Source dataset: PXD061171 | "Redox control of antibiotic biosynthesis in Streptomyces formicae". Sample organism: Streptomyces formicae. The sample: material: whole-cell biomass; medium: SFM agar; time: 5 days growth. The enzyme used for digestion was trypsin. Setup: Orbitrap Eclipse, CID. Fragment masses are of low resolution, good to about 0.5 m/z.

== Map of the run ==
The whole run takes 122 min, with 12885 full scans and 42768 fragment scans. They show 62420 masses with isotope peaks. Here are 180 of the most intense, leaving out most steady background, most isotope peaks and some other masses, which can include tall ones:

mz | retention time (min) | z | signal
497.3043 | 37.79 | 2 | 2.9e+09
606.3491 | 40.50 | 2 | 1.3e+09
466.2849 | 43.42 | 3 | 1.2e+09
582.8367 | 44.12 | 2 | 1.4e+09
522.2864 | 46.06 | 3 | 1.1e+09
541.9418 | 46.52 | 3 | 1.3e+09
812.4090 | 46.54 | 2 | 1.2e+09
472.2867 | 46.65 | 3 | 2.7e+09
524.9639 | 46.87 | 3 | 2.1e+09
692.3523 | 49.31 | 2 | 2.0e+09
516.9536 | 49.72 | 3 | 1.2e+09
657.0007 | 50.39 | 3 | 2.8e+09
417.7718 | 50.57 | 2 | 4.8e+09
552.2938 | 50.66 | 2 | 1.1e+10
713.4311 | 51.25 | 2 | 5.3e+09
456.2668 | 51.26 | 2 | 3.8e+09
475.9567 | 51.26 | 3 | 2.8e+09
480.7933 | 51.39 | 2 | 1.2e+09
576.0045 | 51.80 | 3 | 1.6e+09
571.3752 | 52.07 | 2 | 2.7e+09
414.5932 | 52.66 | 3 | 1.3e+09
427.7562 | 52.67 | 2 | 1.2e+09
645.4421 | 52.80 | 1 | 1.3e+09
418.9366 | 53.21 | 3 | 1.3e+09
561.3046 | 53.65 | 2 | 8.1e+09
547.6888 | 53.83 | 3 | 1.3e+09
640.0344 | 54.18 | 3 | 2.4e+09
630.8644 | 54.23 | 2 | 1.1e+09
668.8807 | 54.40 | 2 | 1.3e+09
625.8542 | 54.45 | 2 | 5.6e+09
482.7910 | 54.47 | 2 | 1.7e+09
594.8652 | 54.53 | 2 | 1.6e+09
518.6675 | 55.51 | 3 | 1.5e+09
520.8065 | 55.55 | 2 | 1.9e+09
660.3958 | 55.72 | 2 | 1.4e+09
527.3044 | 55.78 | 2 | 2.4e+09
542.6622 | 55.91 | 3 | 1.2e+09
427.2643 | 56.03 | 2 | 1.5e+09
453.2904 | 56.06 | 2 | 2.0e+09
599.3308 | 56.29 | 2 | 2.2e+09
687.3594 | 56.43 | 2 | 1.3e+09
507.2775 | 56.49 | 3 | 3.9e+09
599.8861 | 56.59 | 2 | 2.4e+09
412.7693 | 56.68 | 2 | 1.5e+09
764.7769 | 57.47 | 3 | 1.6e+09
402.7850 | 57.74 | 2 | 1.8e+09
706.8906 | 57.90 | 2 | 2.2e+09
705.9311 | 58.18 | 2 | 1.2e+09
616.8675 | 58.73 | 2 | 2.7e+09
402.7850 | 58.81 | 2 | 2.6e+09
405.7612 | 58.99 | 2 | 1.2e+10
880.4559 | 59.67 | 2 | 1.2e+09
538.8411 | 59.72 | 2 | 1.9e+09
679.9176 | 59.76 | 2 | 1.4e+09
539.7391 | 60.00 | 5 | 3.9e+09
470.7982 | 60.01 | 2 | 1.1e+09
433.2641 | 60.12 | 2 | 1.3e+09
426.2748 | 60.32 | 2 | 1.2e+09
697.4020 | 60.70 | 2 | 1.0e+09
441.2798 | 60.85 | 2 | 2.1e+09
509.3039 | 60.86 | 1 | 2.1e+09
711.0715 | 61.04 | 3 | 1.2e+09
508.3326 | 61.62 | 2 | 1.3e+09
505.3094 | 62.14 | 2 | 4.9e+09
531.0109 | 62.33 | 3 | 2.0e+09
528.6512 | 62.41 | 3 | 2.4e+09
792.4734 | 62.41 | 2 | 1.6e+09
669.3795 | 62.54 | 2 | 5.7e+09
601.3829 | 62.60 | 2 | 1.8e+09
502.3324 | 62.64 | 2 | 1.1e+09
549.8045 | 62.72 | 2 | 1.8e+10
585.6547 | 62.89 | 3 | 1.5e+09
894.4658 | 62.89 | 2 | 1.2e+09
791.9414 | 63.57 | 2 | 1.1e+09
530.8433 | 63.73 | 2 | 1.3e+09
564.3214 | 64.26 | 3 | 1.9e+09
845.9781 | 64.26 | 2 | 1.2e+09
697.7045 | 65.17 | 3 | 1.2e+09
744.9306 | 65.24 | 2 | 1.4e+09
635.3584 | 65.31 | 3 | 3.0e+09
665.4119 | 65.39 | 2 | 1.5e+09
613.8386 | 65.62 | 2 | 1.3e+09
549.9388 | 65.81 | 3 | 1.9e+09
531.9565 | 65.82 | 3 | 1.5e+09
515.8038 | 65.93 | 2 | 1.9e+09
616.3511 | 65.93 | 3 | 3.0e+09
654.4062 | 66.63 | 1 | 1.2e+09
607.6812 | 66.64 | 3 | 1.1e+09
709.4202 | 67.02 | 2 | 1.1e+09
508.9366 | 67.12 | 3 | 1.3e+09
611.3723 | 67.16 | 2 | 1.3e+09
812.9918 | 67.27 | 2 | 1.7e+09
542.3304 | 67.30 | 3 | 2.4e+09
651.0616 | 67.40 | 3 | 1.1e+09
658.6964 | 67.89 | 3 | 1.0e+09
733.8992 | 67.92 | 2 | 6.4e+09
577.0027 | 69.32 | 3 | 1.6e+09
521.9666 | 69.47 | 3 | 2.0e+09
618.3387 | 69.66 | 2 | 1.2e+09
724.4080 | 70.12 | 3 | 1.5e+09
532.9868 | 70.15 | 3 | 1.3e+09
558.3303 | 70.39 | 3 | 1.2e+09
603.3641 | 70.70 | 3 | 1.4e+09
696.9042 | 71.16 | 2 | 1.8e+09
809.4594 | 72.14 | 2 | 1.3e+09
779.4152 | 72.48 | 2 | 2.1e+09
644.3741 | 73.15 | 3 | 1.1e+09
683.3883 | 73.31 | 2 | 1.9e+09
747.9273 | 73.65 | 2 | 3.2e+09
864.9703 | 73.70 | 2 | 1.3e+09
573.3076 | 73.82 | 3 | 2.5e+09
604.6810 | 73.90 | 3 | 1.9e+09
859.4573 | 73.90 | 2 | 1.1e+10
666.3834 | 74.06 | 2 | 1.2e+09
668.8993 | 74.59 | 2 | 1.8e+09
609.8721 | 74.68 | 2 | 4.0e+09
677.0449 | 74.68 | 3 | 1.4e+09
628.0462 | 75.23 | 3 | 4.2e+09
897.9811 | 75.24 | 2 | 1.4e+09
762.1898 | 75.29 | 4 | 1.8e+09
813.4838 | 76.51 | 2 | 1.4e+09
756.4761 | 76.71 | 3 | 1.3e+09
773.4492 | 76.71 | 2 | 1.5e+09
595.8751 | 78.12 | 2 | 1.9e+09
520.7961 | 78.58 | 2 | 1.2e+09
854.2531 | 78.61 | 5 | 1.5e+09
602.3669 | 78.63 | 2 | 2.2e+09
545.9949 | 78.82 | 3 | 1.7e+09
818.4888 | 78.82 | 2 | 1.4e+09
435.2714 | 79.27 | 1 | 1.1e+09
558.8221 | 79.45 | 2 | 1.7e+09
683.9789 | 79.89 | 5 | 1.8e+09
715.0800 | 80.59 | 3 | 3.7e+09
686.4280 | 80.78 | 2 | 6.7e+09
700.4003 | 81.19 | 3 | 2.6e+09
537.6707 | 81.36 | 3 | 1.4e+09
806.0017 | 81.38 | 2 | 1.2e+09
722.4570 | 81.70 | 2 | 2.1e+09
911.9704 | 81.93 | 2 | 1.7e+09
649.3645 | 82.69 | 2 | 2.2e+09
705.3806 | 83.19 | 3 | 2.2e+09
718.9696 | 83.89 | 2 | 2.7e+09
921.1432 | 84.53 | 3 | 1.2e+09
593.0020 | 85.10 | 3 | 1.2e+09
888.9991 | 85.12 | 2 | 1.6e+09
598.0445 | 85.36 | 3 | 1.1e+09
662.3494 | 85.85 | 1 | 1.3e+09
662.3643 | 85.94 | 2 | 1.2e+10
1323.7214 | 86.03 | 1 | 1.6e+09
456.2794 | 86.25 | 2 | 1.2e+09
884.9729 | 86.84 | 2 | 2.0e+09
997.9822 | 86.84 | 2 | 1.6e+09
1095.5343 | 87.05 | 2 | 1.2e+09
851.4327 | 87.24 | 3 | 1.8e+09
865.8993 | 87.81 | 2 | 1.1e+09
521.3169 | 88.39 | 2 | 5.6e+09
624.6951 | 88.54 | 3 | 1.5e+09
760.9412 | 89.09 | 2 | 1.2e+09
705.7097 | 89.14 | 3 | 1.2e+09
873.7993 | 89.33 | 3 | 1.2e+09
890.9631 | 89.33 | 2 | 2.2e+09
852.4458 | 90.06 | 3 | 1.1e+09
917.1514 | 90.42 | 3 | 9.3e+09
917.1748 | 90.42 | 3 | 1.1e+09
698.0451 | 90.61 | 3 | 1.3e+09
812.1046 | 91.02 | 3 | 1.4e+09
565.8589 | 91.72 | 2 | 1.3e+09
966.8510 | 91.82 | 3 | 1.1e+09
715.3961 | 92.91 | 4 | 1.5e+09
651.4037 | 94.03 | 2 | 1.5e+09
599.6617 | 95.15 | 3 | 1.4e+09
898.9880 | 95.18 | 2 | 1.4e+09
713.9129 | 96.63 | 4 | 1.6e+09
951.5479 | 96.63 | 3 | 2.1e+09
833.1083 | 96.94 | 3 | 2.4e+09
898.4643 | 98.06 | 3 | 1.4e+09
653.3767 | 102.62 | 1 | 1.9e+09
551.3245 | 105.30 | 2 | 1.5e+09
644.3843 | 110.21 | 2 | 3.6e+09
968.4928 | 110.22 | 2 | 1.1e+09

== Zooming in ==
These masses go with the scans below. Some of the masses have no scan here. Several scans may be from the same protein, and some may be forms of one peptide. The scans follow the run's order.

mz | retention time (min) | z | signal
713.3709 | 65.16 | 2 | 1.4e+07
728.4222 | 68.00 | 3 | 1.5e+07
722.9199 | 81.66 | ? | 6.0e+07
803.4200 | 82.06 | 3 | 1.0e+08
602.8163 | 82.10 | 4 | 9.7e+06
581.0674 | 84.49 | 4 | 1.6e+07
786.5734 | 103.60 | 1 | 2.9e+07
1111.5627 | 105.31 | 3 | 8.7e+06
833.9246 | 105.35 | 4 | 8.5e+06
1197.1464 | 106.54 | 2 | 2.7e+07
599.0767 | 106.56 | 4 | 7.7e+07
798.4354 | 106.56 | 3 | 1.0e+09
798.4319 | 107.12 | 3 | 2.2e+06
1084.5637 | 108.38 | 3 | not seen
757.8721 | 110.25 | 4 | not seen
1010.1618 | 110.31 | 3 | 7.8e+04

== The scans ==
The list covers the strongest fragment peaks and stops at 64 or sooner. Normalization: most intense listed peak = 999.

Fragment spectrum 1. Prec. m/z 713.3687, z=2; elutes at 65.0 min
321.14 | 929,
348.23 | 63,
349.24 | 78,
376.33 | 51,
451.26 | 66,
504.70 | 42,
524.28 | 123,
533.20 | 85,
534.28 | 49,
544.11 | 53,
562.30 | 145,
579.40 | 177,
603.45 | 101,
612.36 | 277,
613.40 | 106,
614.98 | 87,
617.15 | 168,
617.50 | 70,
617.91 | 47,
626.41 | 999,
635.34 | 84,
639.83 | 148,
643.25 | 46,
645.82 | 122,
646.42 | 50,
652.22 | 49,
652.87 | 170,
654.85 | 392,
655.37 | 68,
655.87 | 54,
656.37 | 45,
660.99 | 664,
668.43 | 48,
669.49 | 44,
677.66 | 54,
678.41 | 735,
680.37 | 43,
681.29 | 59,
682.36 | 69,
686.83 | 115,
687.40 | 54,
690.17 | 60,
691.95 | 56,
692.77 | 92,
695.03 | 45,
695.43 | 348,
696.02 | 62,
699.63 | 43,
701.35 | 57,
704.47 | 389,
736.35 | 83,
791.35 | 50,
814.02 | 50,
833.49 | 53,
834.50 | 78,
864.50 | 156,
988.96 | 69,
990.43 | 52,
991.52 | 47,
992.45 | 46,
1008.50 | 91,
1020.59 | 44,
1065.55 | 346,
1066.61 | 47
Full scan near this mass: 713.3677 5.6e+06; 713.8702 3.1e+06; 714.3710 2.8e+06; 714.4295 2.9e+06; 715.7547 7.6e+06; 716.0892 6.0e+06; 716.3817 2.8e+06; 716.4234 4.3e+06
Assigned peaks: 348.23 is a1, 376.33 is b1, 534.28 is b3, 562.30 is y6, 617.50 is b4-H2O, 635.34 is b4, 704.47 is parent-H2O++, 736.35 is b5, 791.35 is y8, 864.50 is b6, 990.43 is b8-H2O, 1008.50 is b8, 1065.55 is b9, 1066.61 is b9 M+1
Putative IDs: {"(tmtpro)-ASATTQGSGWGV": "90%"}

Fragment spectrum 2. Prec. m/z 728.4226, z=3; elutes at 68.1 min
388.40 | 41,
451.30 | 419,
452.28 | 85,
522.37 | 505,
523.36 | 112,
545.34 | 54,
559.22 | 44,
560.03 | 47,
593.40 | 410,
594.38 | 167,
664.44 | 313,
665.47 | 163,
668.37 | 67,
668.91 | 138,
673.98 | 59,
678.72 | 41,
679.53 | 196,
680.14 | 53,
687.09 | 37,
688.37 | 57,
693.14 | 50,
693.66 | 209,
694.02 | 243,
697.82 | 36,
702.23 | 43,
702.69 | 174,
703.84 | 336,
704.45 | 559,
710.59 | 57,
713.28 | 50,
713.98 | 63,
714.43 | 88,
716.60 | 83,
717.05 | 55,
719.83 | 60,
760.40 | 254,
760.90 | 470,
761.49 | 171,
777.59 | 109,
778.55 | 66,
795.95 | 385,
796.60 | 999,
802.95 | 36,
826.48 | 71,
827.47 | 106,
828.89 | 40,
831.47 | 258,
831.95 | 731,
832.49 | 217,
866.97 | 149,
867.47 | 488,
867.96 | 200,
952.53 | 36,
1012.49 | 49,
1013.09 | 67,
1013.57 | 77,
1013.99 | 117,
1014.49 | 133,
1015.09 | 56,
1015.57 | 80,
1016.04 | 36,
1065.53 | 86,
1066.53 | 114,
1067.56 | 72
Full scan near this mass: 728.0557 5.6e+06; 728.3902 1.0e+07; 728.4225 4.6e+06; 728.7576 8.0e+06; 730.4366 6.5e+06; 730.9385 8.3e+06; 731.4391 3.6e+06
Assigned peaks: 451.30 is y1, 452.28 is y1 M+1, 522.37 is y2, 523.36 is y2 M+1, 545.34 is b2-NH3, 593.40 is y3, 594.38 is y3 M+1, 664.44 is y4, 665.47 is y4 M+1, 668.37 is b9++, 703.84 is b10++, 760.90 is b11++, 777.59 is y5, 778.55 is y5 M+1, 795.95 is b12++, 831.95 is b13++, 867.47 is b14++
Putative IDs: {"(tmtpro)-RTETLEETAALAAAK(tmtpro)": "90%"}

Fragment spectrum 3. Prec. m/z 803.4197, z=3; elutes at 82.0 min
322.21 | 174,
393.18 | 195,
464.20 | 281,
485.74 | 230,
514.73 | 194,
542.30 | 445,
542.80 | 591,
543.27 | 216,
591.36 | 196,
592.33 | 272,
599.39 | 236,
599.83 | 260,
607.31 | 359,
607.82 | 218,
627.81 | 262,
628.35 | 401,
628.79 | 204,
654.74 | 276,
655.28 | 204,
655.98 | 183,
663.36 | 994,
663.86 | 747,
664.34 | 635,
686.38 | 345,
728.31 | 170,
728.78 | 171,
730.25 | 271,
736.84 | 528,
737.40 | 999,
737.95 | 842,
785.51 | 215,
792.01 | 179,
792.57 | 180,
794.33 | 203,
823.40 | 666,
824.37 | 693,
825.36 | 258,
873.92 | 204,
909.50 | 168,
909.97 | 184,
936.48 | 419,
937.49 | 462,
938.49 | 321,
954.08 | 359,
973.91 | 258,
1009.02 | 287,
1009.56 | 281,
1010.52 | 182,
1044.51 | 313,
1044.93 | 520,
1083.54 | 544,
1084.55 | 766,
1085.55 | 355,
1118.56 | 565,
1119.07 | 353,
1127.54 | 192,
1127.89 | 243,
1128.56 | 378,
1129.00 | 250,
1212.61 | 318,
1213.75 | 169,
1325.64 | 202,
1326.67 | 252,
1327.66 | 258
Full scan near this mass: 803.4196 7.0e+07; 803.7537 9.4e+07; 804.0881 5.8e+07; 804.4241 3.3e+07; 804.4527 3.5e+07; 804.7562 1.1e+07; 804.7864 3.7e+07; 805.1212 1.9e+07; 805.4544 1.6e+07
Assigned peaks: 322.21 is y2, 393.18 is y3, 464.20 is y4, 485.74 is b6++, 542.30 is y9++ or b7++, 592.33 is y5, 599.83 is b8++, 627.81 is b9++, 736.84 is b11++, 823.40 is y7, 873.92 is b13++, 936.48 is y8, 1044.51 is b17++, 1083.54 is y9, 1325.64 is y12 or b10
Putative IDs: {"(tmtpro)-HVVDTNLNGAFLC(cam)AQAAFR": "99%"}

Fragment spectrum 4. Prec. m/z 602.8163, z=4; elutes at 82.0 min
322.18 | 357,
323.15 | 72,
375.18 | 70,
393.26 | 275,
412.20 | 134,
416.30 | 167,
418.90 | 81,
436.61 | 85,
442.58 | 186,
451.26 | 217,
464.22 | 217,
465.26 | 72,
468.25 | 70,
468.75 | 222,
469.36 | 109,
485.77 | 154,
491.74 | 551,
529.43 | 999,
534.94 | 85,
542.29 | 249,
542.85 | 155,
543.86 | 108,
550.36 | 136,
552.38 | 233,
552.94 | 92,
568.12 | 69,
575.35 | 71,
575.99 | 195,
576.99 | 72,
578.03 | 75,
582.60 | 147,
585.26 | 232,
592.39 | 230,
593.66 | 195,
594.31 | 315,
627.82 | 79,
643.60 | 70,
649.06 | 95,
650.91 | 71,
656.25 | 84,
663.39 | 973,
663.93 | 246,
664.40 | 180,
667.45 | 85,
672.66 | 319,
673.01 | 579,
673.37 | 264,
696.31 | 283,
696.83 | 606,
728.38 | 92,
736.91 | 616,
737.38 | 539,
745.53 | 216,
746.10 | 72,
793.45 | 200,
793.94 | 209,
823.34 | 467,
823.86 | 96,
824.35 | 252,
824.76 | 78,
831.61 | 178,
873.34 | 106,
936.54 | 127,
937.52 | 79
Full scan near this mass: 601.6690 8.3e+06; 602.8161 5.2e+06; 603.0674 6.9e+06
Same neutral mass as scan 3, at another charge and at about the same time. The peaks in common include that scan's b9++, b11++, y2, y3, y4, y5, y7 and y8.
Assigned peaks: 322.18 is y2, 375.18 is y3-H2O, 393.26 is y3, 412.20 is y7++, 464.22 is y4, 465.26 is y4 M+1, 468.75 is y8++, 485.77 is b6++, 542.29 is y9++ or b7++, 575.35 is y5-NH3, 578.03 is y10++, 592.39 is y5, 627.82 is b9++, 736.91 is b11++, 793.45 is b12++, 823.34 is y7, 936.54 is y8, 937.52 is y8 M+1
Putative IDs: {"(tmtpro)-HVVDTNLNGAFLC(cam)AQAAFR": "99%"}

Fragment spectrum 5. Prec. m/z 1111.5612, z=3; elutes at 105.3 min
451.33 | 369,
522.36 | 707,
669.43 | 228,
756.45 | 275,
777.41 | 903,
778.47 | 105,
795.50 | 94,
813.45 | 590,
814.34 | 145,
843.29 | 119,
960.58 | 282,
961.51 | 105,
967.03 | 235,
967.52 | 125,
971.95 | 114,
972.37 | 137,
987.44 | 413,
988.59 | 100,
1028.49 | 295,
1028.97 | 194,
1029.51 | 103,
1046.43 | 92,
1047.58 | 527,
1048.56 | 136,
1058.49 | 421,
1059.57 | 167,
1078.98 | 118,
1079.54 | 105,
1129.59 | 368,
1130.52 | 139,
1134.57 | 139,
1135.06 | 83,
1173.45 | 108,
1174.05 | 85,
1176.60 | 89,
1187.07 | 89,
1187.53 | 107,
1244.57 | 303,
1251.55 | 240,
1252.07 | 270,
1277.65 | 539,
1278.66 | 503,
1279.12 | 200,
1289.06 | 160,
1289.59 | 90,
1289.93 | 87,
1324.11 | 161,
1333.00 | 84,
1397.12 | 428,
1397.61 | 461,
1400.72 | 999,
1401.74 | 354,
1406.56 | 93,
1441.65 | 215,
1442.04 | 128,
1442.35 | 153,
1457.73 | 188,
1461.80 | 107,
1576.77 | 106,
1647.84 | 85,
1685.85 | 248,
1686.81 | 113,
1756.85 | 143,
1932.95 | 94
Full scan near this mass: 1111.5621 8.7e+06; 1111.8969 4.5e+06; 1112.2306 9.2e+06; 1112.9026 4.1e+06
Assigned peaks: 451.33 is y1, 522.36 is y2, 669.43 is y3, 756.45 is y4, 777.41 is b6, 778.47 is b6 M+1, 795.50 is y5-H2O, 813.45 is y5, 814.34 is y5 M+1, 843.29 is b16++, 960.58 is y6, 961.51 is y6 M+1, 967.03 is y16++, 972.37 is b19++, 987.44 is b8, 988.59 is b8 M+1, 1028.49 is b20++, 1047.58 is y7, 1048.56 is y7 M+1, 1058.49 is b9, 1059.57 is b9 M+1, 1078.98 is b21++, 1129.59 is b10, 1130.52 is b10 M+1, 1134.57 is b22-H2O++, 1173.45 is y21++, 1176.60 is y8, 1187.53 is b23++, 1244.57 is b11, 1277.65 is y9, 1279.12 is y23++, 1289.06 is b25++, 1333.00 is b26++, 1397.12 is b27-H2O++, 1400.72 is b13, 1401.74 is b13 M+1, 1406.56 is b27++, 1441.65 is b28++, 1457.73 is b14, 1461.80 is y11, 1576.77 is y12, 1647.84 is y13, 1685.85 is b16, 1686.81 is b16 M+1, 1756.85 is b17, 1932.95 is y16
Putative IDs: {"(tmtpro)-DGGGGEPLAADGVGDLADAITESFGSFAK(tmtpro)": "99%"}

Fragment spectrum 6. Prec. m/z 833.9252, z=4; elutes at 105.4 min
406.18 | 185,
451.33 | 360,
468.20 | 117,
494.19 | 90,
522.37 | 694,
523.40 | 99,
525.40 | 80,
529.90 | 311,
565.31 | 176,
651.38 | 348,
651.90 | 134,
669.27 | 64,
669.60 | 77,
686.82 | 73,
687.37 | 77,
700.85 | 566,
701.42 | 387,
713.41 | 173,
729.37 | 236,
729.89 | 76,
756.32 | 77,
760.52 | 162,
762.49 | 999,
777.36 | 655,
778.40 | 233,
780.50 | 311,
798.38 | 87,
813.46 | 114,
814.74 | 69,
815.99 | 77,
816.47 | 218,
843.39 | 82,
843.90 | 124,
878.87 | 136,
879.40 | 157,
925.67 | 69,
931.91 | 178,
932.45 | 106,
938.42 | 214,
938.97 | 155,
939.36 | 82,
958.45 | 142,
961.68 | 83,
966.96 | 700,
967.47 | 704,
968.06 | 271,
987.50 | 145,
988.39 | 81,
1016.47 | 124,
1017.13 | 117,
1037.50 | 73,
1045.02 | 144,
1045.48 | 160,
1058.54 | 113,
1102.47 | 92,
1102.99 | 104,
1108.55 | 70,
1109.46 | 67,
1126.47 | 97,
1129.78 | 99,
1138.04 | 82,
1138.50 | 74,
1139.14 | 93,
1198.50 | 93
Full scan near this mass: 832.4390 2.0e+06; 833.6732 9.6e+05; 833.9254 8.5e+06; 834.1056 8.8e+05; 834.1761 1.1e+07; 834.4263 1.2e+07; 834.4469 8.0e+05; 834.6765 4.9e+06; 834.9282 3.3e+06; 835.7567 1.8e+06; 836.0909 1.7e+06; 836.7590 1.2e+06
Same neutral mass as scan 5, in a different charge state and at about the same time. Shared peaks include scan 5's b8, b9, y1, y2, y3, y4, y5 and y16++.
Assigned peaks: 451.33 is y1, 522.37 is y2, 523.40 is y2 M+1, 529.90 is b9++, 651.38 is y3-H2O or b12++, 669.60 is y3, 729.37 is b14++, 756.32 is y4, 777.36 is b6, 778.40 is b6 M+1, 813.46 is y5, 843.90 is b16++, 879.40 is b17++, 938.42 is y15++, 967.47 is y16++, 987.50 is b8, 988.39 is b8 M+1, 1016.47 is y17++, 1045.48 is y18++, 1058.54 is b9, 1102.99 is y19++, 1138.04 is y20++
Putative IDs: {"(tmtpro)-DGGGGEPLAADGVGDLADAITESFGSFAK(tmtpro)": "90%"}

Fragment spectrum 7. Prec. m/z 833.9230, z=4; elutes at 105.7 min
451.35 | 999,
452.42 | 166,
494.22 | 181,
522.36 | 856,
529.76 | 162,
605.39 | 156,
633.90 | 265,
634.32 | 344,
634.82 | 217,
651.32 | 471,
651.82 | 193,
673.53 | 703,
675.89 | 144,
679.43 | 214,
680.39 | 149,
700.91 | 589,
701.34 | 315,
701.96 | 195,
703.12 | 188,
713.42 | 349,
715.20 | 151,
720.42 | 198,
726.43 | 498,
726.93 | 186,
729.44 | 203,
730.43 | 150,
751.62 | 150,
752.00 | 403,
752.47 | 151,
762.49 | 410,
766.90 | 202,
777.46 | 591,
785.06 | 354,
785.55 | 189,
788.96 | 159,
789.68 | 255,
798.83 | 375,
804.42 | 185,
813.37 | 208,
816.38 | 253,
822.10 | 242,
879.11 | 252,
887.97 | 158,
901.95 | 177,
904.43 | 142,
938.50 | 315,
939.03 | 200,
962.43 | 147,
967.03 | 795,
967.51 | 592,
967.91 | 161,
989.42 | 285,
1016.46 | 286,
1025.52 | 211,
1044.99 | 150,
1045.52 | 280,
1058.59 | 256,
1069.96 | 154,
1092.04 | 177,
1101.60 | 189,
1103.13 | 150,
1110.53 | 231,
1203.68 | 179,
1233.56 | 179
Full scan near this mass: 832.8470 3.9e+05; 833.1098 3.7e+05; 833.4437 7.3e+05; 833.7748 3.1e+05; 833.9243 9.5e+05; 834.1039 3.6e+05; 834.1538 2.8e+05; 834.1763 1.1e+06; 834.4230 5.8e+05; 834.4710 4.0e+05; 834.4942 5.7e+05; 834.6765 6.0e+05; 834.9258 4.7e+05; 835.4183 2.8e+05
Same neutral mass as scan 5, in a different charge state and at about the same time. The peaks in common include that scan's b6, b9, y1, y2, y5 and y16++.
Assigned peaks: 451.35 is y1, 452.42 is y1 M+1, 522.36 is y2, 651.32 is y3-H2O or b12++, 729.44 is b14++, 777.46 is b6, 788.96 is y12++, 813.37 is y5, 879.11 is b17++, 938.50 is y15++, 967.03 is y16++, 1016.46 is y17++, 1044.99 is y18++, 1058.59 is b9
Putative IDs: {"(tmtpro)-DGGGGEPLAADGVGDLADAITESFGSFAK(tmtpro)": "90%"}

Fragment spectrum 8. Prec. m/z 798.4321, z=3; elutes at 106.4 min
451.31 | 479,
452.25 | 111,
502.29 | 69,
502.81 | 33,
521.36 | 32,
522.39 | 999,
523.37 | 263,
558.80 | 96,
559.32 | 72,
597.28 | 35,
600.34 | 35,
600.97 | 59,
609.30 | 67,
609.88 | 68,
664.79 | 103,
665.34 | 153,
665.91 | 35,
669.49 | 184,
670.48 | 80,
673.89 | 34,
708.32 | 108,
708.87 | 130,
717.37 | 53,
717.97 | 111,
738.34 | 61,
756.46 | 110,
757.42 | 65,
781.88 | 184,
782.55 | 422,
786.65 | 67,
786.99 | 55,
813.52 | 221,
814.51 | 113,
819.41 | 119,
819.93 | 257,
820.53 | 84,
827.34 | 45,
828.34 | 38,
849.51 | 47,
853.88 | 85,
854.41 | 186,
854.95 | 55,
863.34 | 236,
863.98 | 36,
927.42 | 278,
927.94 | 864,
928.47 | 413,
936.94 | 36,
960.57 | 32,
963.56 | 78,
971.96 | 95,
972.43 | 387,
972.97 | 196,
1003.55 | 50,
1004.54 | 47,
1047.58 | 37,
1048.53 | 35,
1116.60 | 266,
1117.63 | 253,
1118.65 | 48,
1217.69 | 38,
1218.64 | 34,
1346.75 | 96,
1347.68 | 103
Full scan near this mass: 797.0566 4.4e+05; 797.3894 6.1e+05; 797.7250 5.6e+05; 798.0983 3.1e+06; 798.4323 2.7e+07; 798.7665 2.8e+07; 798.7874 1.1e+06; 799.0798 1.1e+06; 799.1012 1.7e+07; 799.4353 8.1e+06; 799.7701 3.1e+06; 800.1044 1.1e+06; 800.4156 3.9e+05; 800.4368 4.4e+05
Against scan 5, the neutral mass is about 939.39 Da lighter. Shared peaks include scan 5's y1, y2, y3, y4, y5, y6 and y7. Shifted by that mass, divided by the ion's charge: scan 5's b20++ to 558.80 (b9++ here), b21++ to 609.30 (b10++ here), b23++ to 717.37 (b12++ here), b25++ to 819.41 (b14++ here), b26++ to 863.34 (b15++ here).
Assigned peaks: 451.31 is y1, 452.25 is y1 M+1, 522.39 is y2, 523.37 is y2 M+1, 558.80 is b9++, 600.34 is b10-H2O++, 609.30 is b10++, 664.79 is b11-H2O++, 669.49 is y3, 670.48 is y3 M+1, 673.89 is b11++, 708.32 is b12-H2O++, 717.37 is b12++, 756.46 is y4, 757.42 is y4 M+1, 781.88 is b13-H2O++, 813.52 is y5, 814.51 is y5 M+1, 819.41 is b14++, 853.88 is b15-H2O++, 863.34 is b15++, 927.94 is b16-H2O++, 960.57 is y6, 972.43 is b17++, 1003.55 is b8, 1047.58 is y7, 1116.60 is b9, 1217.69 is b10, 1218.64 is b10 M+1, 1346.75 is b11
Putative IDs: {"(tmtpro)-GVGDLADAITESFGSFAK(tmtpro)": "99%"}

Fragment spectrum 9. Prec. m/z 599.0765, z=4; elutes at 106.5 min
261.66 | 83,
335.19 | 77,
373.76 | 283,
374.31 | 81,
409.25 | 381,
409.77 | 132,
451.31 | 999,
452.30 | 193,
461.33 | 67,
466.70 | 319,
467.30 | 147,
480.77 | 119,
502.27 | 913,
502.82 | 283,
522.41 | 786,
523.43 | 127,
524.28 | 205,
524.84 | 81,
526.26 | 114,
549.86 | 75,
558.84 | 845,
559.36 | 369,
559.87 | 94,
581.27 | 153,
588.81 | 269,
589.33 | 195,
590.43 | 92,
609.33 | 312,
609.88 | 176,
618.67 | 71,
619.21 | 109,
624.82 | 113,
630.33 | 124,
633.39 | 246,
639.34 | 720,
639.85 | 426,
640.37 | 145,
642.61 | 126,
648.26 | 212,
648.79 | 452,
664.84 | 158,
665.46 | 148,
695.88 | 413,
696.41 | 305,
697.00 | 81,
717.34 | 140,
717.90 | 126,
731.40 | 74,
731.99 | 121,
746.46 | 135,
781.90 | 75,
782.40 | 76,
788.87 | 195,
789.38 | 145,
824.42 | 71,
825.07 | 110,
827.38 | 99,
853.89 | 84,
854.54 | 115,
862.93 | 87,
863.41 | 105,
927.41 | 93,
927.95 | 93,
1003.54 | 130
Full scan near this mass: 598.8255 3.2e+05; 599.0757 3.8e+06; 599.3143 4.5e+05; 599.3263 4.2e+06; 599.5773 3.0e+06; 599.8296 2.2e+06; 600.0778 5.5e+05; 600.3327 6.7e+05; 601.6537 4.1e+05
Same neutral mass as scan 8, at another charge and at about the same time. Recurring here: that scan's b8, b9++, b10++, b12++, b15++, y1 and y2.
Assigned peaks: 335.19 is y3++, 451.31 is y1, 452.30 is y1 M+1, 461.33 is b2, 522.41 is y2, 523.43 is y2 M+1, 549.86 is b9-H2O++, 558.84 is b9++, 609.33 is b10++, 633.39 is b4, 639.34 is y9++, 695.88 is y10++, 717.34 is b12++, 731.40 is y11++, 746.46 is b5, 781.90 is b13-H2O++, 788.87 is y12++, 824.42 is y13++, 862.93 is b15++, 1003.54 is b8
Putative IDs: {"(tmtpro)-GVGDLADAITESFGSFAK(tmtpro)": "99%"}

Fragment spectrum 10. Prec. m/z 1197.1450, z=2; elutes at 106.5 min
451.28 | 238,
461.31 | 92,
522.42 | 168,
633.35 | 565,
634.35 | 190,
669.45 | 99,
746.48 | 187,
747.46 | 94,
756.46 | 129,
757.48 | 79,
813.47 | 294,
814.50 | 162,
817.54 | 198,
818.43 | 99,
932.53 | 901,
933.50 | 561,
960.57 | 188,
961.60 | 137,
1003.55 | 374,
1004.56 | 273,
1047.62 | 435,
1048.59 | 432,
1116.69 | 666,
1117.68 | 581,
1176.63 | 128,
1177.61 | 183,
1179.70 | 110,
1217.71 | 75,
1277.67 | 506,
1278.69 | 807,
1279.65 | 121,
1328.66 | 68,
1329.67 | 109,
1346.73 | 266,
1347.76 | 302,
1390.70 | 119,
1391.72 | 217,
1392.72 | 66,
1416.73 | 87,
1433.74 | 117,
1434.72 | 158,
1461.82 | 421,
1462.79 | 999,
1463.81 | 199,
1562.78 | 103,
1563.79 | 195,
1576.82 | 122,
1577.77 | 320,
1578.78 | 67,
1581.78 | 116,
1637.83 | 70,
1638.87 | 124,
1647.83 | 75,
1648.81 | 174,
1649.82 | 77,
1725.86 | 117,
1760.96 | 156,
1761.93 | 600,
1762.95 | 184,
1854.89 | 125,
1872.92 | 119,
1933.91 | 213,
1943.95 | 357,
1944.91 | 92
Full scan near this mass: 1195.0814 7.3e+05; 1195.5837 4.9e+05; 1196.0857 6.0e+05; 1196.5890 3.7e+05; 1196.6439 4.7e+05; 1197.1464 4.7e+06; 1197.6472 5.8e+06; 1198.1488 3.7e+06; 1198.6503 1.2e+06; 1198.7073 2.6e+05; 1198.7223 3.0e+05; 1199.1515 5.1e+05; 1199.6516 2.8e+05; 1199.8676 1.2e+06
The same neutral mass as scan 8, in a different charge state and at about the same time. The peaks in common include that scan's b11, y1, y2, y3, y4, y5, y6 and y7.
Assigned peaks: 451.28 is y1, 461.31 is b2, 522.42 is y2, 633.35 is b4, 634.35 is b4 M+1, 669.45 is y3, 746.48 is b5, 747.46 is b5 M+1, 756.46 is y4, 757.48 is y4 M+1, 813.47 is y5, 814.50 is y5 M+1, 817.54 is b6, 818.43 is b6 M+1, 932.53 is b7, 933.50 is b7 M+1, 960.57 is y6, 961.60 is y6 M+1, 1003.55 is b8, 1004.56 is b8 M+1, 1047.62 is y7, 1116.69 is b9, 1117.68 is b9 M+1, 1176.63 is y8, 1217.71 is b10, 1277.67 is y9, 1328.66 is b11-H2O, 1346.73 is b11, 1390.70 is y10, 1433.74 is b12, 1461.82 is y11, 1562.78 is b13-H2O, 1576.82 is y12, 1637.83 is b14, 1647.83 is y13, 1760.96 is y14
Putative IDs: {"(tmtpro)-GVGDLADAITESFGSFAK(tmtpro)": "99%"}

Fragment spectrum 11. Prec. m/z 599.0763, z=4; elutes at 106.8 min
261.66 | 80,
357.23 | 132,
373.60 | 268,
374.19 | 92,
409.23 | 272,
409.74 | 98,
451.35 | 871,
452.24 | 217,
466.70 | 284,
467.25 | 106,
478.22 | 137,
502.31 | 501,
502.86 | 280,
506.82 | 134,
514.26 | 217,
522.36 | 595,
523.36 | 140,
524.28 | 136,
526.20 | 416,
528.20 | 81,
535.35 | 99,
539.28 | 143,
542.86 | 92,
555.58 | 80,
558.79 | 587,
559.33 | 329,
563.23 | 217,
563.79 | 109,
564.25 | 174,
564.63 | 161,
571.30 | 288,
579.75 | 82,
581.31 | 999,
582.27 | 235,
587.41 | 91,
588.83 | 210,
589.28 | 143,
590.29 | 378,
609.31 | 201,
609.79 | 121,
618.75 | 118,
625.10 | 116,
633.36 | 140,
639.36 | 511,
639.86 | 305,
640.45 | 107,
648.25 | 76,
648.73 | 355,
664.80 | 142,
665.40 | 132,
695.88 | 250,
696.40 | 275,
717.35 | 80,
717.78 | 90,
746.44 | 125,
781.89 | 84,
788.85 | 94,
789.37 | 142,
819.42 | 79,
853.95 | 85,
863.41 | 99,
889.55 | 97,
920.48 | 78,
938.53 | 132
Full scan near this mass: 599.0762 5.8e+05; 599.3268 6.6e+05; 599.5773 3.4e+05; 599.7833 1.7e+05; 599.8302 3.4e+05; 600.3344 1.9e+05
Same neutral mass as scan 10, at another charge and at about the same time. Recurring here: that scan's b4, b5, y1 and y2.
Assigned peaks: 451.35 is y1, 452.24 is y1 M+1, 522.36 is y2, 523.36 is y2 M+1, 558.79 is b9++, 609.31 is b10++, 633.36 is b4, 639.36 is y9++, 695.88 is y10++, 717.35 is b12++, 746.44 is b5, 788.85 is y12++, 819.42 is b14++, 938.53 is y15++
Putative IDs: {"(tmtpro)-GVGDLADAITESFGSFAK(tmtpro)": "99%"}

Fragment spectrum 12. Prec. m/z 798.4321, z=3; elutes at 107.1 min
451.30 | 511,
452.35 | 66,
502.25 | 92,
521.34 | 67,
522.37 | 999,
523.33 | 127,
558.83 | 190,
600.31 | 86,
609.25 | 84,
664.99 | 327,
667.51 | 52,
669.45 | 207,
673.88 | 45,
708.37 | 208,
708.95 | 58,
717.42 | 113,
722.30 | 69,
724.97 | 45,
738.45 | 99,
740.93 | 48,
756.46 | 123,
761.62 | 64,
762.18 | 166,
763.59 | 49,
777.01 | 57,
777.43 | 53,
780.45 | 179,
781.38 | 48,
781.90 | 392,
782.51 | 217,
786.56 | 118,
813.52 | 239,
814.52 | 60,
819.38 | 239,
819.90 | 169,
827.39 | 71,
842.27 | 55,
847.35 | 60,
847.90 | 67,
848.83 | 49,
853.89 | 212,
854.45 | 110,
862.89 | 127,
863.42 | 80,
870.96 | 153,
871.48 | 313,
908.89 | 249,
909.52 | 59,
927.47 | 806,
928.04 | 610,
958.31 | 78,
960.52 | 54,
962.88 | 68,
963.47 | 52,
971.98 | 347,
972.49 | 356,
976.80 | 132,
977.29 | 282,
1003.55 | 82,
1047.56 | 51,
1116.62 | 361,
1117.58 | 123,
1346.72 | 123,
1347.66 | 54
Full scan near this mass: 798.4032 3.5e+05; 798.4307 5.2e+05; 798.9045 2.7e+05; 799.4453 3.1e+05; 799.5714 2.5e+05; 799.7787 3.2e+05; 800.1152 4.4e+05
The same precursor as scan 8. Recurring here: scan 8's b17++, y1, y2, y3, y4, y5, y6 and y7.
Assigned peaks: 451.30 is y1, 452.35 is y1 M+1, 502.25 is b8++, 522.37 is y2, 523.33 is y2 M+1, 558.83 is b9++, 600.31 is b10-H2O++, 609.25 is b10++, 664.99 is b11-H2O++, 669.45 is y3, 673.88 is b11++, 708.37 is b12-H2O++, 717.42 is b12++, 738.45 is y4-H2O, 756.46 is y4, 781.90 is b13-H2O++, 813.52 is y5, 814.52 is y5 M+1, 819.38 is b14++, 853.89 is b15-H2O++, 862.89 is b15++, 927.47 is b16-H2O++, 960.52 is y6, 972.49 is b17++, 1003.55 is b8, 1047.56 is y7, 1116.62 is b9, 1117.58 is b9 M+1, 1346.72 is b11, 1347.66 is b11 M+1
Putative IDs: {"(tmtpro)-GVGDLADAITESFGSFAK(tmtpro)": "99%"}

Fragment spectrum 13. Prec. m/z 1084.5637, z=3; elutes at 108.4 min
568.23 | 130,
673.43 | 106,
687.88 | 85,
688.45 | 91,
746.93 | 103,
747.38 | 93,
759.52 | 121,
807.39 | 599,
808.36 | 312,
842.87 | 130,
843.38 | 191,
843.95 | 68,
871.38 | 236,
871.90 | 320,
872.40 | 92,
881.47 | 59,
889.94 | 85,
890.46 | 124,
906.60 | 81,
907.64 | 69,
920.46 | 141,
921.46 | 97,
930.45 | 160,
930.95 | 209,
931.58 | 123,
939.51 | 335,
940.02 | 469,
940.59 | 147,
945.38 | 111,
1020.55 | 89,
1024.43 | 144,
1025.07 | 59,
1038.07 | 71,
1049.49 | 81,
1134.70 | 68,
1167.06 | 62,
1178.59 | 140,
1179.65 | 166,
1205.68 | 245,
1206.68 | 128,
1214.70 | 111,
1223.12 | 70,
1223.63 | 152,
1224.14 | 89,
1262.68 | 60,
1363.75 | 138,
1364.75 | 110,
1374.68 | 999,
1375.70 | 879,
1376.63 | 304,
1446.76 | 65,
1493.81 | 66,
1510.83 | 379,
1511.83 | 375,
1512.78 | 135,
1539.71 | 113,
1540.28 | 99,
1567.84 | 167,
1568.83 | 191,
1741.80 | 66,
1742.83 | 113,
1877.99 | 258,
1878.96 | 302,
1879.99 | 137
Assigned peaks: 687.88 is y11++, 759.52 is b4, 807.39 is y6, 808.36 is y6 M+1, 843.38 is y15++, 871.90 is y16++, 890.46 is b15++, 906.60 is b5, 920.46 is y7, 921.46 is y7 M+1, 939.51 is b16++, 945.38 is y17++, 1020.55 is b6, 1024.43 is y19++, 1049.49 is y8, 1134.70 is b7, 1167.06 is b20++, 1178.59 is y9, 1205.68 is b8, 1206.68 is b8 M+1, 1223.63 is b21++, 1262.68 is b9, 1363.75 is b10, 1364.75 is b10 M+1, 1374.68 is y11, 1375.70 is y11 M+1, 1493.81 is b11-NH3, 1510.83 is b11, 1511.83 is b11 M+1, 1567.84 is b12, 1568.83 is b12 M+1, 1741.80 is y16, 1877.99 is b16, 1878.96 is b16 M+1
Putative IDs: {"(tmtpro)-LDLLFNNAGTFGPGGVPVEELPYDAWR": "99%"}

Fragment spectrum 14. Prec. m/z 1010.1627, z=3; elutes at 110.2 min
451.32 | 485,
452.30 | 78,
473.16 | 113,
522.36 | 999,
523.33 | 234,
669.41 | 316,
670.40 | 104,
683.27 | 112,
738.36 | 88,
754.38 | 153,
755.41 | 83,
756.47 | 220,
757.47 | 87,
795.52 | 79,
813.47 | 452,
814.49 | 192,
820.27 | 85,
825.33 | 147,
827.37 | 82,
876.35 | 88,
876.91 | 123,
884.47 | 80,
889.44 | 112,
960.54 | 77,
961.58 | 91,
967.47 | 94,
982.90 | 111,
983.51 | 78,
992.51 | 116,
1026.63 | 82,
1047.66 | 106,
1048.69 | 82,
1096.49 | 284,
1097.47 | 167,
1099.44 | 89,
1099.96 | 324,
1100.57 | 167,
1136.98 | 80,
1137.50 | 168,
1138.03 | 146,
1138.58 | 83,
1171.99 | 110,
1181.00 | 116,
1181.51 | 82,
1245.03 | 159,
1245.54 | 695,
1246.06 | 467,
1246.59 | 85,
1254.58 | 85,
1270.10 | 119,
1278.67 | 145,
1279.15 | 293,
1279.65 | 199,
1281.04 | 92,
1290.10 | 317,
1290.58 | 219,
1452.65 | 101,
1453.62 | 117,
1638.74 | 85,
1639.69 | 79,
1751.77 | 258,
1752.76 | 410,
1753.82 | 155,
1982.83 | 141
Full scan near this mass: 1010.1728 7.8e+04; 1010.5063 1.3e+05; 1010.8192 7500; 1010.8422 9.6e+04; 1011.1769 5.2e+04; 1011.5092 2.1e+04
Relative to scan 5, the neutral mass is about 304.20 Da lighter. Recurring here: scan 5's y2, y3, y4, y5, y6, y7, y16++ and y23++. Shifted by that mass: that scan's b6 to 473.16, b8 to 683.27, b9 to 754.38, b10 to 825.33, b13 to 1096.49.
Assigned peaks: 451.32 is y1, 452.30 is y1 M+1, 473.16 is b6, 522.36 is y2, 523.33 is y2 M+1, 669.41 is y3, 670.40 is y3 M+1, 683.27 is b8, 738.36 is y4-H2O, 754.38 is b9, 755.41 is b9 M+1, 756.47 is y4, 757.47 is y4 M+1, 795.52 is y5-H2O, 813.47 is y5, 814.49 is y5 M+1, 820.27 is b19++, 825.33 is b10, 876.35 is b20++, 960.54 is y6, 967.47 is y16++, 1047.66 is y7, 1048.69 is y7 M+1, 1096.49 is b13, 1097.47 is b13 M+1, 1099.96 is b24-H2O++, 1137.50 is b25++, 1138.03 is y20++, 1181.00 is b26++, 1245.54 is b27-H2O++, 1279.15 is y23++, 1452.65 is b17, 1638.74 is b19, 1639.69 is b19 M+1, 1751.77 is b20
Putative IDs: {"DGGGGEPLAADGVGDLADAITESFGSFAK(tmtpro)": "99%"}

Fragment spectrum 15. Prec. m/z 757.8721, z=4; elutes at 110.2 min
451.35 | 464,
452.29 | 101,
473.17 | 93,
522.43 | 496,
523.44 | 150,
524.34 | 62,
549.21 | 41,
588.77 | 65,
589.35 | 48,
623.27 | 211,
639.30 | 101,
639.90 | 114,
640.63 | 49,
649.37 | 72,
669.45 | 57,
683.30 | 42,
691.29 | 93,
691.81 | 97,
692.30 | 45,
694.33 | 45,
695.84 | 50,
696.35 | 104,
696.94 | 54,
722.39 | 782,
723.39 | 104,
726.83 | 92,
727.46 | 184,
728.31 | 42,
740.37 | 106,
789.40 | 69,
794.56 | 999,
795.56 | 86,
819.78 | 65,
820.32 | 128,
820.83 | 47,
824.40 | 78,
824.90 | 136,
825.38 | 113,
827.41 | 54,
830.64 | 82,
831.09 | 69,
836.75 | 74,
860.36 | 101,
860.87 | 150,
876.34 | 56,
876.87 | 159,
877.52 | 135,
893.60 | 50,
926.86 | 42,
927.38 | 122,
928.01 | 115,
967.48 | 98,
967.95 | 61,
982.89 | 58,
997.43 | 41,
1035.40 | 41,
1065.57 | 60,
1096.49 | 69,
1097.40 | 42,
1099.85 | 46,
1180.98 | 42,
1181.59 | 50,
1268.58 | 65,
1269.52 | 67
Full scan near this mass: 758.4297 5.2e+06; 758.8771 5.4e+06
Same neutral mass as scan 14, at another charge and at about the same time. The peaks in common include scan 14's b8, b10, b13, b19++, y1, y2, y3 and y16++.
Assigned peaks: 451.35 is y1, 452.29 is y1 M+1, 473.17 is b6, 522.43 is y2, 523.44 is y2 M+1, 639.30 is y9++, 669.45 is y3, 683.30 is b8, 691.81 is b16++, 726.83 is b17++, 820.32 is b19++, 825.38 is b10, 876.87 is b20++, 927.38 is b21++, 967.48 is y16++, 997.43 is b12, 1096.49 is b13, 1097.40 is b13 M+1, 1268.58 is b15
Putative IDs: {"DGGGGEPLAADGVGDLADAITESFGSFAK(tmtpro)": "99%"}

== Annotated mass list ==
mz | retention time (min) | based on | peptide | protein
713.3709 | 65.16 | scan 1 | (tmtpro)-ASATTQGSGWGV | Superoxide dismutase (A0A291Q7L3)
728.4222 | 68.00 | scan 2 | (tmtpro)-RTETLEETAALAAAK(tmtpro) | Putative oxidoreductase (A0A291Q748)
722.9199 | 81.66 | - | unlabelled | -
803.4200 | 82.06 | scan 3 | (tmtpro)-HVVDTNLNGAFLC(cam)AQAAFR | Putative oxidoreductase (A0A291Q748)
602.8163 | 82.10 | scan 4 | (tmtpro)-HVVDTNLNGAFLC(cam)AQAAFR | Putative oxidoreductase (A0A291Q748)
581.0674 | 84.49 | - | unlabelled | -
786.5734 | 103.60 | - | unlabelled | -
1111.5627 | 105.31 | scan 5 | (tmtpro)-DGGGGEPLAADGVGDLADAITESFGSFAK(tmtpro) | Superoxide dismutase (A0A291Q7L3)
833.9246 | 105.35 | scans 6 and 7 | (tmtpro)-DGGGGEPLAADGVGDLADAITESFGSFAK(tmtpro) | Superoxide dismutase (A0A291Q7L3)
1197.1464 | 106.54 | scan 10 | (tmtpro)-GVGDLADAITESFGSFAK(tmtpro) | Superoxide dismutase (A0A291Q7L3)
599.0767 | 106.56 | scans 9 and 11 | (tmtpro)-GVGDLADAITESFGSFAK(tmtpro) | Superoxide dismutase (A0A291Q7L3)
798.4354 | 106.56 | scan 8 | (tmtpro)-GVGDLADAITESFGSFAK(tmtpro) | Superoxide dismutase (A0A291Q7L3)
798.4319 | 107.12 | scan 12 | (tmtpro)-GVGDLADAITESFGSFAK(tmtpro) | Superoxide dismutase (A0A291Q7L3)
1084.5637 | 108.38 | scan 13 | (tmtpro)-LDLLFNNAGTFGPGGVPVEELPYDAWR | Putative oxidoreductase (A0A291Q748)
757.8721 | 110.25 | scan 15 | DGGGGEPLAADGVGDLADAITESFGSFAK(tmtpro) | Superoxide dismutase (A0A291Q7L3)
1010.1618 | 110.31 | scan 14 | DGGGGEPLAADGVGDLADAITESFGSFAK(tmtpro) | Superoxide dismutase (A0A291Q7L3)

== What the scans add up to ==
- Scans 1, 5, 6, 7, 8, 9, 10, 11, 12, 14 and 15: 3 peptides of Superoxide dismutase (KY5_2762, A0A291Q7L3). These scans cover residues 88-116 and 124-135 of its 216 residues.
- Scans 2, 3, 4 and 13: 3 peptides of Putative oxidoreductase (KY5_2289, A0A291Q748). These scans cover residues 42-56 and 87-132 of its 257 residues.